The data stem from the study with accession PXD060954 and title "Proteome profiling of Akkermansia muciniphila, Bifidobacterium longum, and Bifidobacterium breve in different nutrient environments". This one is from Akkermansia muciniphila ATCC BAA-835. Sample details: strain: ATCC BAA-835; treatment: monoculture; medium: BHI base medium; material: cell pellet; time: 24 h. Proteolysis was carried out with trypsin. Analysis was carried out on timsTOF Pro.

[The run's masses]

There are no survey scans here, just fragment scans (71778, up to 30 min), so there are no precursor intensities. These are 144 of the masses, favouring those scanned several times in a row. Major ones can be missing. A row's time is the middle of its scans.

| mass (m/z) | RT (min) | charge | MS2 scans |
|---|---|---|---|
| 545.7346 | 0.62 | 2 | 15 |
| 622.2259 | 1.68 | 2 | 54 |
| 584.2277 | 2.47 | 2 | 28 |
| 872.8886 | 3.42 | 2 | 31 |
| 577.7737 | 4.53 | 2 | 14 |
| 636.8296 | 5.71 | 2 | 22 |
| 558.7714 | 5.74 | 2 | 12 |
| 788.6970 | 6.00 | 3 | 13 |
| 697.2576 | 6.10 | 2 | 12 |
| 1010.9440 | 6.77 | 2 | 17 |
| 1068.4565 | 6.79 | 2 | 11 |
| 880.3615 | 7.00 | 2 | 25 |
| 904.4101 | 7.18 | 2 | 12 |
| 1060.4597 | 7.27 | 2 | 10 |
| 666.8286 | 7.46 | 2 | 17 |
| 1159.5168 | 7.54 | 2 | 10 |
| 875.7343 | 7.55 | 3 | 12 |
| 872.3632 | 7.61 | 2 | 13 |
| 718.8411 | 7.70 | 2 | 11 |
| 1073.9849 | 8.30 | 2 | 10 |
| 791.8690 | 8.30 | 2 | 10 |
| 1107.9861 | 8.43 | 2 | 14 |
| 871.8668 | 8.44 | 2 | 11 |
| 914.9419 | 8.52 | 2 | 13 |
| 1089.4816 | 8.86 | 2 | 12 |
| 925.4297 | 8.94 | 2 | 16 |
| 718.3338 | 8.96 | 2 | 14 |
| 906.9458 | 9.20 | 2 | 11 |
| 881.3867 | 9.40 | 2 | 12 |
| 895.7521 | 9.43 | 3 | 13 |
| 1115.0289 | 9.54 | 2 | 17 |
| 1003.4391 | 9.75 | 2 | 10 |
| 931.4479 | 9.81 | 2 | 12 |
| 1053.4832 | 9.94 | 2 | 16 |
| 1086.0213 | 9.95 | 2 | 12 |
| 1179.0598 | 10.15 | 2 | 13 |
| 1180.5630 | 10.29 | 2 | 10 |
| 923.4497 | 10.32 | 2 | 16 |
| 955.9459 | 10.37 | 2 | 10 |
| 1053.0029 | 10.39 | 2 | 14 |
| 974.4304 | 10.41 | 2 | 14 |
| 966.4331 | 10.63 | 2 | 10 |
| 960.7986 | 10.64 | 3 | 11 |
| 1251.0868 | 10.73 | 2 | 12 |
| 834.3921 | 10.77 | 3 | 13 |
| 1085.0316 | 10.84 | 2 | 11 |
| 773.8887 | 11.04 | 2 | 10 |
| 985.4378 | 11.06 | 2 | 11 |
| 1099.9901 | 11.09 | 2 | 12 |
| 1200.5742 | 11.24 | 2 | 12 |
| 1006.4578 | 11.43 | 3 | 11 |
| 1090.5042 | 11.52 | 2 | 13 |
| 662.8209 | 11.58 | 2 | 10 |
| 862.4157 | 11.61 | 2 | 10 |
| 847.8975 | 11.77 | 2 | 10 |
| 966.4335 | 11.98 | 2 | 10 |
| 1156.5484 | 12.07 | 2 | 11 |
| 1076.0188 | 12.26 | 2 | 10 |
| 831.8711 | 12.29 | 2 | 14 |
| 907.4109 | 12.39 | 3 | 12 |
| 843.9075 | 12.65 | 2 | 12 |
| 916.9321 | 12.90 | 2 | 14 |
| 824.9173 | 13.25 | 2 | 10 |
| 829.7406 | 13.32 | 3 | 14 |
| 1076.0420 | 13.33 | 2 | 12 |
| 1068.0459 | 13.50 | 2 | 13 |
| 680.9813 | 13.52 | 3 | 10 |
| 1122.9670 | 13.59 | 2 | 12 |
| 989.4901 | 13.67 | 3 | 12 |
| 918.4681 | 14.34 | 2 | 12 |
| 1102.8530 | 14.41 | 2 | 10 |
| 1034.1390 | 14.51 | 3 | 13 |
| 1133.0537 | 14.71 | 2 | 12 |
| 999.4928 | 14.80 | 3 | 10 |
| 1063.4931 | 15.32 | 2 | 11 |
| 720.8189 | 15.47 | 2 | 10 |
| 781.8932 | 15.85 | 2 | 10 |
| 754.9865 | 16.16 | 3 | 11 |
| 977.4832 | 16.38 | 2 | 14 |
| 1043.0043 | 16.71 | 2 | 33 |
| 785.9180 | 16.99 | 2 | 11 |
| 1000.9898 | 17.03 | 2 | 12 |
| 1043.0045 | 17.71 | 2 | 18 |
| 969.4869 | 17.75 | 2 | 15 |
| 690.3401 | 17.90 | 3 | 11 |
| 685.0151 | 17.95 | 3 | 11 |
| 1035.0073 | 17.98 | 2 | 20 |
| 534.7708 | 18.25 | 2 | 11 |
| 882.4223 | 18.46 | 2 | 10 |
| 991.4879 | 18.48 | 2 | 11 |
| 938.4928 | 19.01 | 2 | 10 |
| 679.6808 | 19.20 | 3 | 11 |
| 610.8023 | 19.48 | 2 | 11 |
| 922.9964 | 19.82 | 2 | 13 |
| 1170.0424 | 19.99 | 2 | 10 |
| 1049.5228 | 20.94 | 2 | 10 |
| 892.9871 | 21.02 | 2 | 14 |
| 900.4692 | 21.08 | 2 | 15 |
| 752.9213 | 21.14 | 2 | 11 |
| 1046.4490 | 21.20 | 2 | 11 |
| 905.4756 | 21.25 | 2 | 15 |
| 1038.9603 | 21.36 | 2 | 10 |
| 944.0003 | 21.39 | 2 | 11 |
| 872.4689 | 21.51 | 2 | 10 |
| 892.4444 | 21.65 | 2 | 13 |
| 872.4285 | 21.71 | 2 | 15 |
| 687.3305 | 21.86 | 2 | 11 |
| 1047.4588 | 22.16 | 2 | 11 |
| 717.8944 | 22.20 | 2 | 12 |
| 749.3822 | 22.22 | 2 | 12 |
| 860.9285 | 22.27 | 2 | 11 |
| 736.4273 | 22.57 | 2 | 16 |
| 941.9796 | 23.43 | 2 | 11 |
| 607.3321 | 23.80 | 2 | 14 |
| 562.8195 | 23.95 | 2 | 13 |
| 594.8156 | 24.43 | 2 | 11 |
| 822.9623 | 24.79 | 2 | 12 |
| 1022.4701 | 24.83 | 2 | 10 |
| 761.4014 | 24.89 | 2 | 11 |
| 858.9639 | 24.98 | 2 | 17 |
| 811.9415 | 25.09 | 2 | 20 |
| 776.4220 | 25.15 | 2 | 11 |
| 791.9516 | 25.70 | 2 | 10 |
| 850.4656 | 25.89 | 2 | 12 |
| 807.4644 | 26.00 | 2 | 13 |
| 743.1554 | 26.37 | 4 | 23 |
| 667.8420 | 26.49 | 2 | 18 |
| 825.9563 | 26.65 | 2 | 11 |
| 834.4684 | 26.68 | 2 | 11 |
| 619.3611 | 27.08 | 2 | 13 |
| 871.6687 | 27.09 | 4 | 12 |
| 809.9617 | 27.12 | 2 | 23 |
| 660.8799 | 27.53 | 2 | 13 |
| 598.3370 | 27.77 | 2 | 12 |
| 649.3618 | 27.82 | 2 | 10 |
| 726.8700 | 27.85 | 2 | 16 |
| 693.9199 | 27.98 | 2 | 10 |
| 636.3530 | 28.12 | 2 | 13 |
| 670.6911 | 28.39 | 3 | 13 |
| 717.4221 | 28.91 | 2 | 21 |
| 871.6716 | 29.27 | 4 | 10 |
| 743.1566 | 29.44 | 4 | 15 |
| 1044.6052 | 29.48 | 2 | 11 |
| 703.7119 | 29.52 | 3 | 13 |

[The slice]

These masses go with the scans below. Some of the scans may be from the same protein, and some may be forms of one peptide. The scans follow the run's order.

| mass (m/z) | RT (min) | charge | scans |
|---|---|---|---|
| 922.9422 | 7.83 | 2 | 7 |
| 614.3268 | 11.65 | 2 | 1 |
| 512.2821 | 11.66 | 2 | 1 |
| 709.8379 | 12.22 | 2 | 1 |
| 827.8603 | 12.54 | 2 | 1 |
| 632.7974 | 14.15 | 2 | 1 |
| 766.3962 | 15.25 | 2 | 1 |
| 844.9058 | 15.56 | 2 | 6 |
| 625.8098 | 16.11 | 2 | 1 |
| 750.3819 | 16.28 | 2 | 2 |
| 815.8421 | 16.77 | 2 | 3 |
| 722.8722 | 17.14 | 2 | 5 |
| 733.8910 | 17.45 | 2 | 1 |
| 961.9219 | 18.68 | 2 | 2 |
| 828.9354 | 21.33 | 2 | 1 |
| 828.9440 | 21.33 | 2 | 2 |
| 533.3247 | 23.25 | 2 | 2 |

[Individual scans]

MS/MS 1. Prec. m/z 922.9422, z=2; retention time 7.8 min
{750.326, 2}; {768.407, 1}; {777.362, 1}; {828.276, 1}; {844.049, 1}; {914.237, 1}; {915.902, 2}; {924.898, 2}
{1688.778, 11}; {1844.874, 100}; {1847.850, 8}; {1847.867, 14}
Peaks accounted for: no assignments
Possible peptides: unidentified

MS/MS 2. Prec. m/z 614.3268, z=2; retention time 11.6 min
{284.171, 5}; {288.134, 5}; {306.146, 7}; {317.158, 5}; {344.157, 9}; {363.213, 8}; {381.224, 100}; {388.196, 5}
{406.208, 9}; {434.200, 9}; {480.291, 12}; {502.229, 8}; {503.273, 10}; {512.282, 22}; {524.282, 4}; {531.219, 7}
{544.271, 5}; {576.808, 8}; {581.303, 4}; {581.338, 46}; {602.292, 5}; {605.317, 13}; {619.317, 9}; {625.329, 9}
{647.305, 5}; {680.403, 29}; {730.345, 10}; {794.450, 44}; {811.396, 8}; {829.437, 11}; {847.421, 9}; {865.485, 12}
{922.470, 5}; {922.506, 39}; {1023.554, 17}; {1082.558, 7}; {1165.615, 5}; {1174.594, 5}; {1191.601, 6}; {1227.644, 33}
Peaks accounted for:
- 284.17: y2 +HK
- 381.22: y3 +P
- 480.29: y4 +V
- 581.34: y5 +T
- 680.40: y6 +V
- 794.45: y7 +N
- 865.49: y8 +A
- 922.51: y9 +G
- 1023.55: y10 +T
- 512.28: y10^2+
- 306.15: b3 +GFT
- 434.20: b5 +GA
- 647.31: b7 +NV
- 847.42: b9 +TV
- 363.21: y3-H2O
- 503.27: y10-H2O^2+
- 576.81: y11-H2O^2+
- 288.13: b3-H2O
- 531.22: b6-NH3
- 730.35: b8-H2O
- 406.21: a5
- 619.32: a7
- 605.32: prec-H2O^2+
- 1227.64: prec
- 344.16: TGAN internal
Possible peptides:
1. GFTGANVTVPHK, 0.99
Protein: Shikimate dehydrogenase (NADP(+)) (aroE, B2UNR8)

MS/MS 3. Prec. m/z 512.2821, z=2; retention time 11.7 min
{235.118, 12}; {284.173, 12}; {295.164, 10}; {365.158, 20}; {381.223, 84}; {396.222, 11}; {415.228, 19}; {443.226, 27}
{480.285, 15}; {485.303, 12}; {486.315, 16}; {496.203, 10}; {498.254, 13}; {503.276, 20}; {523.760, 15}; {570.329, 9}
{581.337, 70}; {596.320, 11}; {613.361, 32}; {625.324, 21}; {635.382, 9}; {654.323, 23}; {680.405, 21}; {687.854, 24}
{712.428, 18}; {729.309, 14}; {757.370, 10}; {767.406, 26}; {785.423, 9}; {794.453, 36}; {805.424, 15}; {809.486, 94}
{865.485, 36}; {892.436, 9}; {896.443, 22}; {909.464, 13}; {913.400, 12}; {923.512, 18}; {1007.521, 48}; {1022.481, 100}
Relative to scan 2, the neutral mass is about 204.09 Da lighter. Shared peaks include scan 2's y2, y3, y4, y5, y6, y7 and y8. Shifted by that mass: that scan's b7 to 443.23 (b5 here).
Peaks accounted for:
- 284.17: y2 +HK
- 381.22: y3 +P
- 480.29: y4 +V
- 581.34: y5 +T
- 680.41: y6 +V
- 794.45: y7 +N
- 865.49: y8 +A
- 443.23: b5
- 625.32: b7-H2O
- 415.23: a5
- 503.28: prec-H2O^2+
Possible peptides:
1. TGANVTVPHK, 0.99
Protein: Shikimate dehydrogenase (NADP(+)) (aroE, B2UNR8)

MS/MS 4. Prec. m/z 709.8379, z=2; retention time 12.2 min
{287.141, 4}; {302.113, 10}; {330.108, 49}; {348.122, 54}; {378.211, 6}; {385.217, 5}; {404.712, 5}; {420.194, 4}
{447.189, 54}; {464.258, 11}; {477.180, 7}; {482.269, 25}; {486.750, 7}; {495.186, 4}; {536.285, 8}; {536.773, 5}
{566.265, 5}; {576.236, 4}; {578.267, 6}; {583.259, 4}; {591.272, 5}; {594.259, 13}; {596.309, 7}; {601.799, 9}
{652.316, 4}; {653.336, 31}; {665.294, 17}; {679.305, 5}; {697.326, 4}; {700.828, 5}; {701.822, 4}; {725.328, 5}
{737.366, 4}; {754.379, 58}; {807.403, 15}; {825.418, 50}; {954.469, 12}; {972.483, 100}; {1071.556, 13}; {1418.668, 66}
Peaks accounted for:
- 385.22: y3 +HTK
- 482.27: y4 +P
- 596.31: y5 +N
- 653.34: y6 +G
- 754.38: y7 +T
- 825.42: y8 +A
- 972.48: y9 +F
- 486.75: y9^2+
- 1071.56: y10 +V
- 536.29: y10^2+
- 601.80: y11^2+ +M
- 652.32: y12^2+ +T
- 348.12: b3 +DTM
- 447.19: b4 +V
- 594.26: b5 +F
- 665.29: b6 +A
- 464.26: y4-H2O
- 737.37: y7-NH3
- 807.40: y8-H2O
- 954.47: y9-H2O
- 330.11: b3-H2O
- 566.27: a5
- 700.83: prec-H2O^2+
- 1418.67: prec
Possible peptides:
1. DTMVFATGNPHTK, 0.99
Protein: Type-4 uracil-DNA glycosylase (Amuc_1116, B2UR57)

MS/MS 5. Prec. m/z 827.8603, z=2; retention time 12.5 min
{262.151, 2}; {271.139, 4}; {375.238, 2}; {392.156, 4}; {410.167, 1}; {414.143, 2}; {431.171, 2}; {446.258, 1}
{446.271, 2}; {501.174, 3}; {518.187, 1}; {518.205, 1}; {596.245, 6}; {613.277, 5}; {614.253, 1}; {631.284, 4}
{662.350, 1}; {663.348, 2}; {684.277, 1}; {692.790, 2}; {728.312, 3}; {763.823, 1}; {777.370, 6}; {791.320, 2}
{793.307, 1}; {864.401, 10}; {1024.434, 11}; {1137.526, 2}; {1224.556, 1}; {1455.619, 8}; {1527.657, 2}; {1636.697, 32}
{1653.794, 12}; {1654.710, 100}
Peaks accounted for:
- 262.15: y2 +SR
- 375.24: y3 +L
- 446.27: y4 +A
- 662.35: y6 +TD
- 777.37: y7 +D
- 864.40: y8 +S
- 1024.43: y9 +C(+57.02)
- 1137.53: y10 +L
- 1224.56: y11 +S
- 692.79: y12^2+ +C(+57.02)
- 1455.62: y13 +A
- 728.31: y13^2+
- 763.82: y14^2+ +A
- 271.14: b3 +QAA
- 431.17: b4 +C(+57.02)
- 518.21: b5 +S
- 631.28: b6 +L
- 791.32: b7 +C(+57.02)
- 684.28: y12-NH3^2+
- 414.14: b4-NH3
- 501.17: b5-NH3
- 613.28: b6-H2O
- 614.25: b6-NH3
- 1654.71: prec
Possible peptides:
1. QAAC(+57.02)SLC(+57.02)SDTDALSR, 0.99
Protein: Shikimate dehydrogenase (NADP(+)) (aroE, B2UNR8)

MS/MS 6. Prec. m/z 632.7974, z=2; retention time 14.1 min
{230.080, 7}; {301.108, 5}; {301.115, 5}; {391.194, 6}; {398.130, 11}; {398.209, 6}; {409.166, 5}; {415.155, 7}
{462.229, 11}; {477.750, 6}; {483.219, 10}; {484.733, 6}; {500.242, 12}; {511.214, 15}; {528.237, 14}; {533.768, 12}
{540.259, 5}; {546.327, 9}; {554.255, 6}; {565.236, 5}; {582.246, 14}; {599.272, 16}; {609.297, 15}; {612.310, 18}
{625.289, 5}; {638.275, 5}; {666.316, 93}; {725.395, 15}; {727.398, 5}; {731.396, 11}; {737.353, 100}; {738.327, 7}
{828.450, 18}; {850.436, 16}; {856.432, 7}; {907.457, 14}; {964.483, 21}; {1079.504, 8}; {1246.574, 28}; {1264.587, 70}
Peaks accounted for:
- 391.19: y3 +SER
- 462.23: y4 +A
- 609.30: y5 +F
- 666.32: y6 +G
- 737.35: y7 +A
- 850.44: y8 +L
- 907.46: y9 +G
- 964.48: y10 +G
- 1079.50: y11 +D
- 540.26: y11^2+
- 301.12: b3 +AND
- 415.16: b5 +GG
- 528.24: b6 +L
- 599.27: b7 +A
- 398.13: b5-NH3
- 511.21: b6-NH3
- 582.25: b7-NH3
- 500.24: a6
- 1264.59: prec
Possible peptides:
1. ANDGGLAGFASER, 0.99
Protein: Uncharacterized protein (Amuc_0433, B2UNF9)

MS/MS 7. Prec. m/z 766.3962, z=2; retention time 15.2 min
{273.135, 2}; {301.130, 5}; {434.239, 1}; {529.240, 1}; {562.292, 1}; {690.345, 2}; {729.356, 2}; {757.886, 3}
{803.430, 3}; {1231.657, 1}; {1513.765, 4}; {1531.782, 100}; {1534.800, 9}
Peaks accounted for:
- 434.24: y4
- 562.29: y5 +Q
- 690.35: y6 +Q
- 803.43: y7 +I
- 1231.66: y11
- 301.13: b2 +HY
- 529.24: b4 +LD
- 729.36: b6 +SL
- 273.14: a2
- 757.89: prec-NH3^2+
- 1531.78: prec
Possible peptides:
1. HYLDSLIQQGTTR, 0.99
Protein: Type-4 uracil-DNA glycosylase (Amuc_1116, B2UR57)

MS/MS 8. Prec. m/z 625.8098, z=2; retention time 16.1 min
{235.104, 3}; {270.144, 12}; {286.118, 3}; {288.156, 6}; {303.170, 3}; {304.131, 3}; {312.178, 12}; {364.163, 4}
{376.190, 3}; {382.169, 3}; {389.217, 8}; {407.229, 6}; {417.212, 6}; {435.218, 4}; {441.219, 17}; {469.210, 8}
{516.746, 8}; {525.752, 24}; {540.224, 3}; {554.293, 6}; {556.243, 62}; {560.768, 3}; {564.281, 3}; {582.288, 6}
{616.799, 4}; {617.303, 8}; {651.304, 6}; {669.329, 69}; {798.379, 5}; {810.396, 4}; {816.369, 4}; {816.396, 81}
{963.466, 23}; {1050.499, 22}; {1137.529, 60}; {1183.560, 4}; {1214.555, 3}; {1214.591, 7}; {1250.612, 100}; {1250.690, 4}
Peaks accounted for:
- 312.18: y2 +HR
- 441.22: y3 +E
- 556.24: y4 +D
- 669.33: y5 +I
- 816.40: y6 +F
- 963.47: y7 +F
- 1050.50: y8 +S
- 525.75: y8^2+
- 1137.53: y9 +S
- 288.16: b3 +LSS
- 435.22: b4 +F
- 582.29: b5 +F
- 810.40: b7 +ID
- 798.38: y6-H2O
- 516.75: y8-H2O^2+
- 270.14: b3-H2O
- 417.21: b4-H2O
- 564.28: b5-H2O
- 407.23: a4
- 554.29: a5
- 616.80: prec-H2O^2+
- 617.30: prec-NH3^2+
- 1250.61: prec
- 469.21: SSFF internal
Possible peptides:
1. LSSFFIDEHR, 0.99
Protein: Shikimate dehydrogenase (NADP(+)) (aroE, B2UNR8)

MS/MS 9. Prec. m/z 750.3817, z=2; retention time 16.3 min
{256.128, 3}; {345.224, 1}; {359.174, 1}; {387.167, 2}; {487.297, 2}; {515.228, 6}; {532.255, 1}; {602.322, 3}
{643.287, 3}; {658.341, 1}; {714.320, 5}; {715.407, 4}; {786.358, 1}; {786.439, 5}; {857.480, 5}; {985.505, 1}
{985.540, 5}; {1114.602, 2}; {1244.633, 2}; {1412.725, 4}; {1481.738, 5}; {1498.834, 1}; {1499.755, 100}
Peaks accounted for:
- 345.22: y3 +GIR
- 487.30: y5 +AA
- 602.32: y6 +D
- 715.41: y7 +L
- 786.44: y8 +A
- 857.48: y9 +A
- 985.54: y10 +Q
- 1244.63: y12 +MQ
- 658.34: y13^2+ +A
- 1412.73: y14 +P
- 256.13: b3 +SPA
- 387.17: b4 +M
- 515.23: b5 +Q
- 643.29: b6 +Q
- 714.32: b7 +A
- 359.17: a4
- 1499.76: prec
Possible peptides:
1. SPAMQQAALDAAGIR, 0.99
Protein: Shikimate dehydrogenase (NADP(+)) (aroE, B2UNR8)

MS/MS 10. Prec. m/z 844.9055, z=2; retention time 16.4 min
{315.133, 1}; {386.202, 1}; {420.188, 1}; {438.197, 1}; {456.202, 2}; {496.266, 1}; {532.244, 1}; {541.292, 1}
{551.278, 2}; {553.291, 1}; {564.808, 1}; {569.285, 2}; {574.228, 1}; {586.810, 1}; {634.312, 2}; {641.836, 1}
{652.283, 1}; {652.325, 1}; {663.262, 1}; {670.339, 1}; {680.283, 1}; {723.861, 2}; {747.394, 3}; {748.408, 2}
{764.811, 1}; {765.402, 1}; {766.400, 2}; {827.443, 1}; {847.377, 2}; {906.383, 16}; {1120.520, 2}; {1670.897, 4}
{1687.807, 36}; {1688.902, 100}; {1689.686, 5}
Peaks accounted for:
- 680.28: y6
- 906.38: y8 +PE
- 1120.52: y10 +TL
- 456.20: b5
- 569.29: b6 +I
- 670.34: b7 +T
- 663.26: y6-NH3
- 438.20: b5-H2O
- 551.28: b6-H2O
- 652.33: b7-H2O
- 765.40: b8-H2O
- 541.29: a6
Possible peptides:
1. EPASAITLPEGTMEDK, 0.90
Protein: Type-4 uracil-DNA glycosylase (Amuc_1116, B2UR57)

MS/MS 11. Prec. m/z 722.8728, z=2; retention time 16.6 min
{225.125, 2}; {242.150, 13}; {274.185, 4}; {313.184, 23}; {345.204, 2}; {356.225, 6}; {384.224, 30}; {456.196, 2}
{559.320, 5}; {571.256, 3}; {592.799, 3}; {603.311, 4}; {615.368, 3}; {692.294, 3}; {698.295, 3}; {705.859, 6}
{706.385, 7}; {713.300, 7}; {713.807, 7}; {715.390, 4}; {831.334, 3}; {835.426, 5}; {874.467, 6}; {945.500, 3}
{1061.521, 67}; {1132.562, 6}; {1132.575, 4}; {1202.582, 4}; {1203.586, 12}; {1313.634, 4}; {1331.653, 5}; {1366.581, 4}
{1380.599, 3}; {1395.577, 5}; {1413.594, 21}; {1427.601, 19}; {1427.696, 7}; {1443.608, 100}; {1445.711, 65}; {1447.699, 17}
Peaks accounted for:
- 274.19: y2 +VR
- 559.32: y5 +GEV
- 706.39: y6 +F
- 835.43: y7 +E
- 1061.52: y9 +PE
- 1132.56: y10 +A
- 1203.59: y11 +A
- 1331.65: y12 +Q
- 242.15: b2 +IQ
- 313.18: b3 +A
- 384.22: b4 +A
- 356.23: y3-NH3
- 1313.63: y12-H2O
- 225.13: b2-NH3
Possible peptides:
1. IQAAPEEFGEVVR, 0.99
Protein: Shikimate dehydrogenase (NADP(+)) (aroE, B2UNR8)

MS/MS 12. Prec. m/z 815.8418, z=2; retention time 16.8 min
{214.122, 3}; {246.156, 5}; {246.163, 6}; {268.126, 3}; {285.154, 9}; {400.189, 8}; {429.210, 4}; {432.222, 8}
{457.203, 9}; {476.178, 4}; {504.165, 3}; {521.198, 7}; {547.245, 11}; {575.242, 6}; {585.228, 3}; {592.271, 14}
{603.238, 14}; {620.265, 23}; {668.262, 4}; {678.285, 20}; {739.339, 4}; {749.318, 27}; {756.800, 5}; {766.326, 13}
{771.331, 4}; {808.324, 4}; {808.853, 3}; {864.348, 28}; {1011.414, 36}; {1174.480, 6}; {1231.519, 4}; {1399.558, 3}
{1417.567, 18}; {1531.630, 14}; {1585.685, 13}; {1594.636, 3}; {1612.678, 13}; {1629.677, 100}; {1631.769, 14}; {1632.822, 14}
Peaks accounted for: no assignments
Possible peptides: not identified
A peptide near this m/z would explain some peaks: VNANGYFDAMDADAR (2+), giving y2 246.16, b3 285.15, y4 432.22, y5 547.25, y6 678.29, y8 864.35, y9 1011.41, y10 1174.48

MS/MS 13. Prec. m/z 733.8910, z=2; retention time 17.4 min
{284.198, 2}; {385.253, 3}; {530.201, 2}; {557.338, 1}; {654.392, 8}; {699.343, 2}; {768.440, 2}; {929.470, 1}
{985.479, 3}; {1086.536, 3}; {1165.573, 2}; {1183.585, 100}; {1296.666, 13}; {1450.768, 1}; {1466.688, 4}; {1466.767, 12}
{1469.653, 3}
Peaks accounted for:
- 385.25: y3 +PLR
- 557.34: y5 +TA
- 654.39: y6 +P
- 768.44: y7 +N
- 985.48: y9 +GC(+57.02)
- 1086.54: y10 +T
- 1183.59: y11 +P
- 1296.67: y12 +I
- 284.20: b3 +GLI
- 699.34: b7
- 1165.57: y11-H2O
- 1466.77: prec
- 530.20: PTGC(+57.02)N internal
Possible peptides:
1. GLIPTGC(+57.02)NPTAPLR, 0.99
Protein: Uncharacterized protein (Amuc_0433, B2UNF9)

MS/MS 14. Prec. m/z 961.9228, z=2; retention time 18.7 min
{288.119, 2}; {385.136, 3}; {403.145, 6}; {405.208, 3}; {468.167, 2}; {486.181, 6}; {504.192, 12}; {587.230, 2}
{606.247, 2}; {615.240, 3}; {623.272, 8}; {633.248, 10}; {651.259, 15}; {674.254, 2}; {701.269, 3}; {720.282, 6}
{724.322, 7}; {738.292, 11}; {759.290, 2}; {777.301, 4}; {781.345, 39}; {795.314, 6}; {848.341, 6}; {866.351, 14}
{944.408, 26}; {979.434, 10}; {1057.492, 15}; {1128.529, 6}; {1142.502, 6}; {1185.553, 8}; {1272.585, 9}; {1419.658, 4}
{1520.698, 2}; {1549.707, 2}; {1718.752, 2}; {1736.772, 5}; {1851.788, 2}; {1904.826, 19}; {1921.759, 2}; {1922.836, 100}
Peaks accounted for: no assignments
Possible peptides: unidentified

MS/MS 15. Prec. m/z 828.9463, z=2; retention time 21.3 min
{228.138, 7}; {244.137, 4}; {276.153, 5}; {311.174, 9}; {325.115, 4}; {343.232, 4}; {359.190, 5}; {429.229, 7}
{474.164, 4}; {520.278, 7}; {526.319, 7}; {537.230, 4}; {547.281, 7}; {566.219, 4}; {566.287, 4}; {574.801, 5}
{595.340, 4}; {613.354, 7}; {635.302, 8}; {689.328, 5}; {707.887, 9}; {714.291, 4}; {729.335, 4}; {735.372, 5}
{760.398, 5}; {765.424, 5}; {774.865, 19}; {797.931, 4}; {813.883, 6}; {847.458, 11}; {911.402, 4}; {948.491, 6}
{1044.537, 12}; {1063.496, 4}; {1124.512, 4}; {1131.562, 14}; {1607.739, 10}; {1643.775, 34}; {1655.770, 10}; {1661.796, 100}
Peaks accounted for:
- 547.28: y5
- 1044.54: y10
- 1131.56: y11 +S
- 566.29: y11^2+
- 707.89: y14^2+ +LGL
- 526.32: b5
- 613.35: b6 +S
- 595.34: b6-H2O
Possible peptides:
1. ELLGLSPESLAAETAR, 0.75
Protein: C_GCAxxG_C_C family protein (Amuc_2054, B2UP93), if the peptide is right

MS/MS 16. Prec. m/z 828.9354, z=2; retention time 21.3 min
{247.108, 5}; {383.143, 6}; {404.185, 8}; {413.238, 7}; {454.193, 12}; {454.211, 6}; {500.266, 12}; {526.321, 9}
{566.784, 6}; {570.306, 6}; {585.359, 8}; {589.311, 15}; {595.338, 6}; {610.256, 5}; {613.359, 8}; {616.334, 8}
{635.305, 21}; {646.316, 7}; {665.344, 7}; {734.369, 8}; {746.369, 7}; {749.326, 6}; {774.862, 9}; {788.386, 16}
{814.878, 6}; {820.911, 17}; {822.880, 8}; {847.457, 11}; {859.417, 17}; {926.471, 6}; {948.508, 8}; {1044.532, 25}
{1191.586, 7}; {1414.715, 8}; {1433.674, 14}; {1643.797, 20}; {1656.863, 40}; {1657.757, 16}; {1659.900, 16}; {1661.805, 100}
Peaks accounted for:
- 1044.53: y10
- 413.24: b4
- 526.32: b5 +L
- 613.36: b6 +S
- 926.47: b9 +PES
- 595.34: b6-H2O
- 585.36: a6
Possible peptides:
1. ELLGLSPESLAAETAR, 0.60
Protein: C_GCAxxG_C_C family protein (Amuc_2054, B2UP93), if the peptide is right

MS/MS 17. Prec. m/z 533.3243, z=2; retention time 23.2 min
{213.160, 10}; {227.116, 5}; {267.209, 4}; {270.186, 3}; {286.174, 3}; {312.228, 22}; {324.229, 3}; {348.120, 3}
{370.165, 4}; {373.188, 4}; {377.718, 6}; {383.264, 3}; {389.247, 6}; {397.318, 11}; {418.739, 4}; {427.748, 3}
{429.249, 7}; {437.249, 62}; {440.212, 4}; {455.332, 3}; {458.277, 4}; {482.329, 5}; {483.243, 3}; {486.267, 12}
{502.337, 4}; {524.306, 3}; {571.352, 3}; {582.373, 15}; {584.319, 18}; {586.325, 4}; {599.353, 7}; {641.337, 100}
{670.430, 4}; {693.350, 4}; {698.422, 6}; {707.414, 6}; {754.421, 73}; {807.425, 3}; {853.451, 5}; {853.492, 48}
Peaks accounted for:
- 227.12: y2 +AH
- 437.25: y4 +PI
- 584.32: y5 +F
- 641.34: y6 +G
- 754.42: y7 +I
- 377.72: y7^2+
- 853.49: y8 +V
- 213.16: b2 +LV
- 312.23: b3 +V
- 482.33: b5 +IG
- 429.25: FPIA internal
Possible peptides:
1. LVVIGFPIAH, 0.99
Protein: Shikimate dehydrogenase (NADP(+)) (aroE, B2UNR8)

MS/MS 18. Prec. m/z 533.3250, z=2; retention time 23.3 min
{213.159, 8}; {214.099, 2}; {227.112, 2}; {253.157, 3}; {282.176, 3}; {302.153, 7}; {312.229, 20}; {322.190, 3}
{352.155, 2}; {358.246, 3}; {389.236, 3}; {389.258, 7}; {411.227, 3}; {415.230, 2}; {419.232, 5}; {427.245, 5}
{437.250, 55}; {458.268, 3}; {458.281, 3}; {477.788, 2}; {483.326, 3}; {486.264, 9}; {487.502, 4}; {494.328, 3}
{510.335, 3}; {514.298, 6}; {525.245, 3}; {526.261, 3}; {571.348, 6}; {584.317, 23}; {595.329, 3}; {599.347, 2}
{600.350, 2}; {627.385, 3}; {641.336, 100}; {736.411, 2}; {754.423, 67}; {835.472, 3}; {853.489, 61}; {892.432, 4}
The same precursor as scan 17 and at about the same time. Shared peaks include that scan's b2, b3, y2, y4, y5, y6, y7 and y8.
Peaks accounted for:
- 227.11: y2 +AH
- 437.25: y4 +PI
- 584.32: y5 +F
- 641.34: y6 +G
- 754.42: y7 +I
- 853.49: y8 +V
- 427.25: y8^2+
- 213.16: b2 +LV
- 312.23: b3 +V
- 415.23: IGFP internal
Possible peptides:
1. LVVIGFPIAH, 0.99
Protein: Shikimate dehydrogenase (NADP(+)) (aroE, B2UNR8)

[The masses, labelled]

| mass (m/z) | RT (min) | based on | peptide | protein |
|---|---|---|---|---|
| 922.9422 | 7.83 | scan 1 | unassigned | - |
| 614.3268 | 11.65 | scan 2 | GFTGANVTVPHK | aroE |
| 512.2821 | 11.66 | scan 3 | TGANVTVPHK | aroE |
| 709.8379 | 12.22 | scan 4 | DTMVFATGNPHTK | Type-4 uracil-DNA glycosylase (B2UR57) |
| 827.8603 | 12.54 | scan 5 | QAAC(+57.02)SLC(+57.02)SDTDALSR | aroE |
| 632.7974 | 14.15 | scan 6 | ANDGGLAGFASER | Uncharacterized protein (B2UNF9) |
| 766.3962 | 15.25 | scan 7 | HYLDSLIQQGTTR | Type-4 uracil-DNA glycosylase (B2UR57) |
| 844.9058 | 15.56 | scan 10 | EPASAITLPEGTMEDK | Type-4 uracil-DNA glycosylase (B2UR57) |
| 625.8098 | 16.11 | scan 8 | LSSFFIDEHR | aroE |
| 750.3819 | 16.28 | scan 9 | SPAMQQAALDAAGIR | aroE |
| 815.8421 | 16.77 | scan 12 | unassigned | - |
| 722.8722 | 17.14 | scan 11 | IQAAPEEFGEVVR | aroE |
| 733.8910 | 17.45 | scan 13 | GLIPTGC(+57.02)NPTAPLR | Uncharacterized protein (B2UNF9) |
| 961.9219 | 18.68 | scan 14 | unassigned | - |
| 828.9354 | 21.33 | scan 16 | ELLGLSPESLAAETAR (uncertain) | C_GCAxxG_C_C family protein (B2UP93), if the peptide is right |
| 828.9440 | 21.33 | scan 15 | ELLGLSPESLAAETAR (uncertain) | C_GCAxxG_C_C family protein (B2UP93), if the peptide is right |
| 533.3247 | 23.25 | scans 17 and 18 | LVVIGFPIAH | aroE |

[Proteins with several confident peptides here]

- Scans 2, 3, 5, 8, 9, 11, 17 and 18: 7 peptides of Shikimate dehydrogenase (NADP(+)) (aroE, B2UNR8). These scans cover residues 27-36, 39-53, 59-71, 77-103 and 188-197 of its 310 residues.
- Scans 4, 7 and 10: 3 peptides of Type-4 uracil-DNA glycosylase (Amuc_1116, B2UR57). These scans cover residues 11-23, 88-103 and 125-137 of its 305 residues.
- Scans 6 and 13: 2 peptides of Uncharacterized protein (Amuc_0433, B2UNF9). These scans cover residues 56-69 and 125-137 of its 275 residues.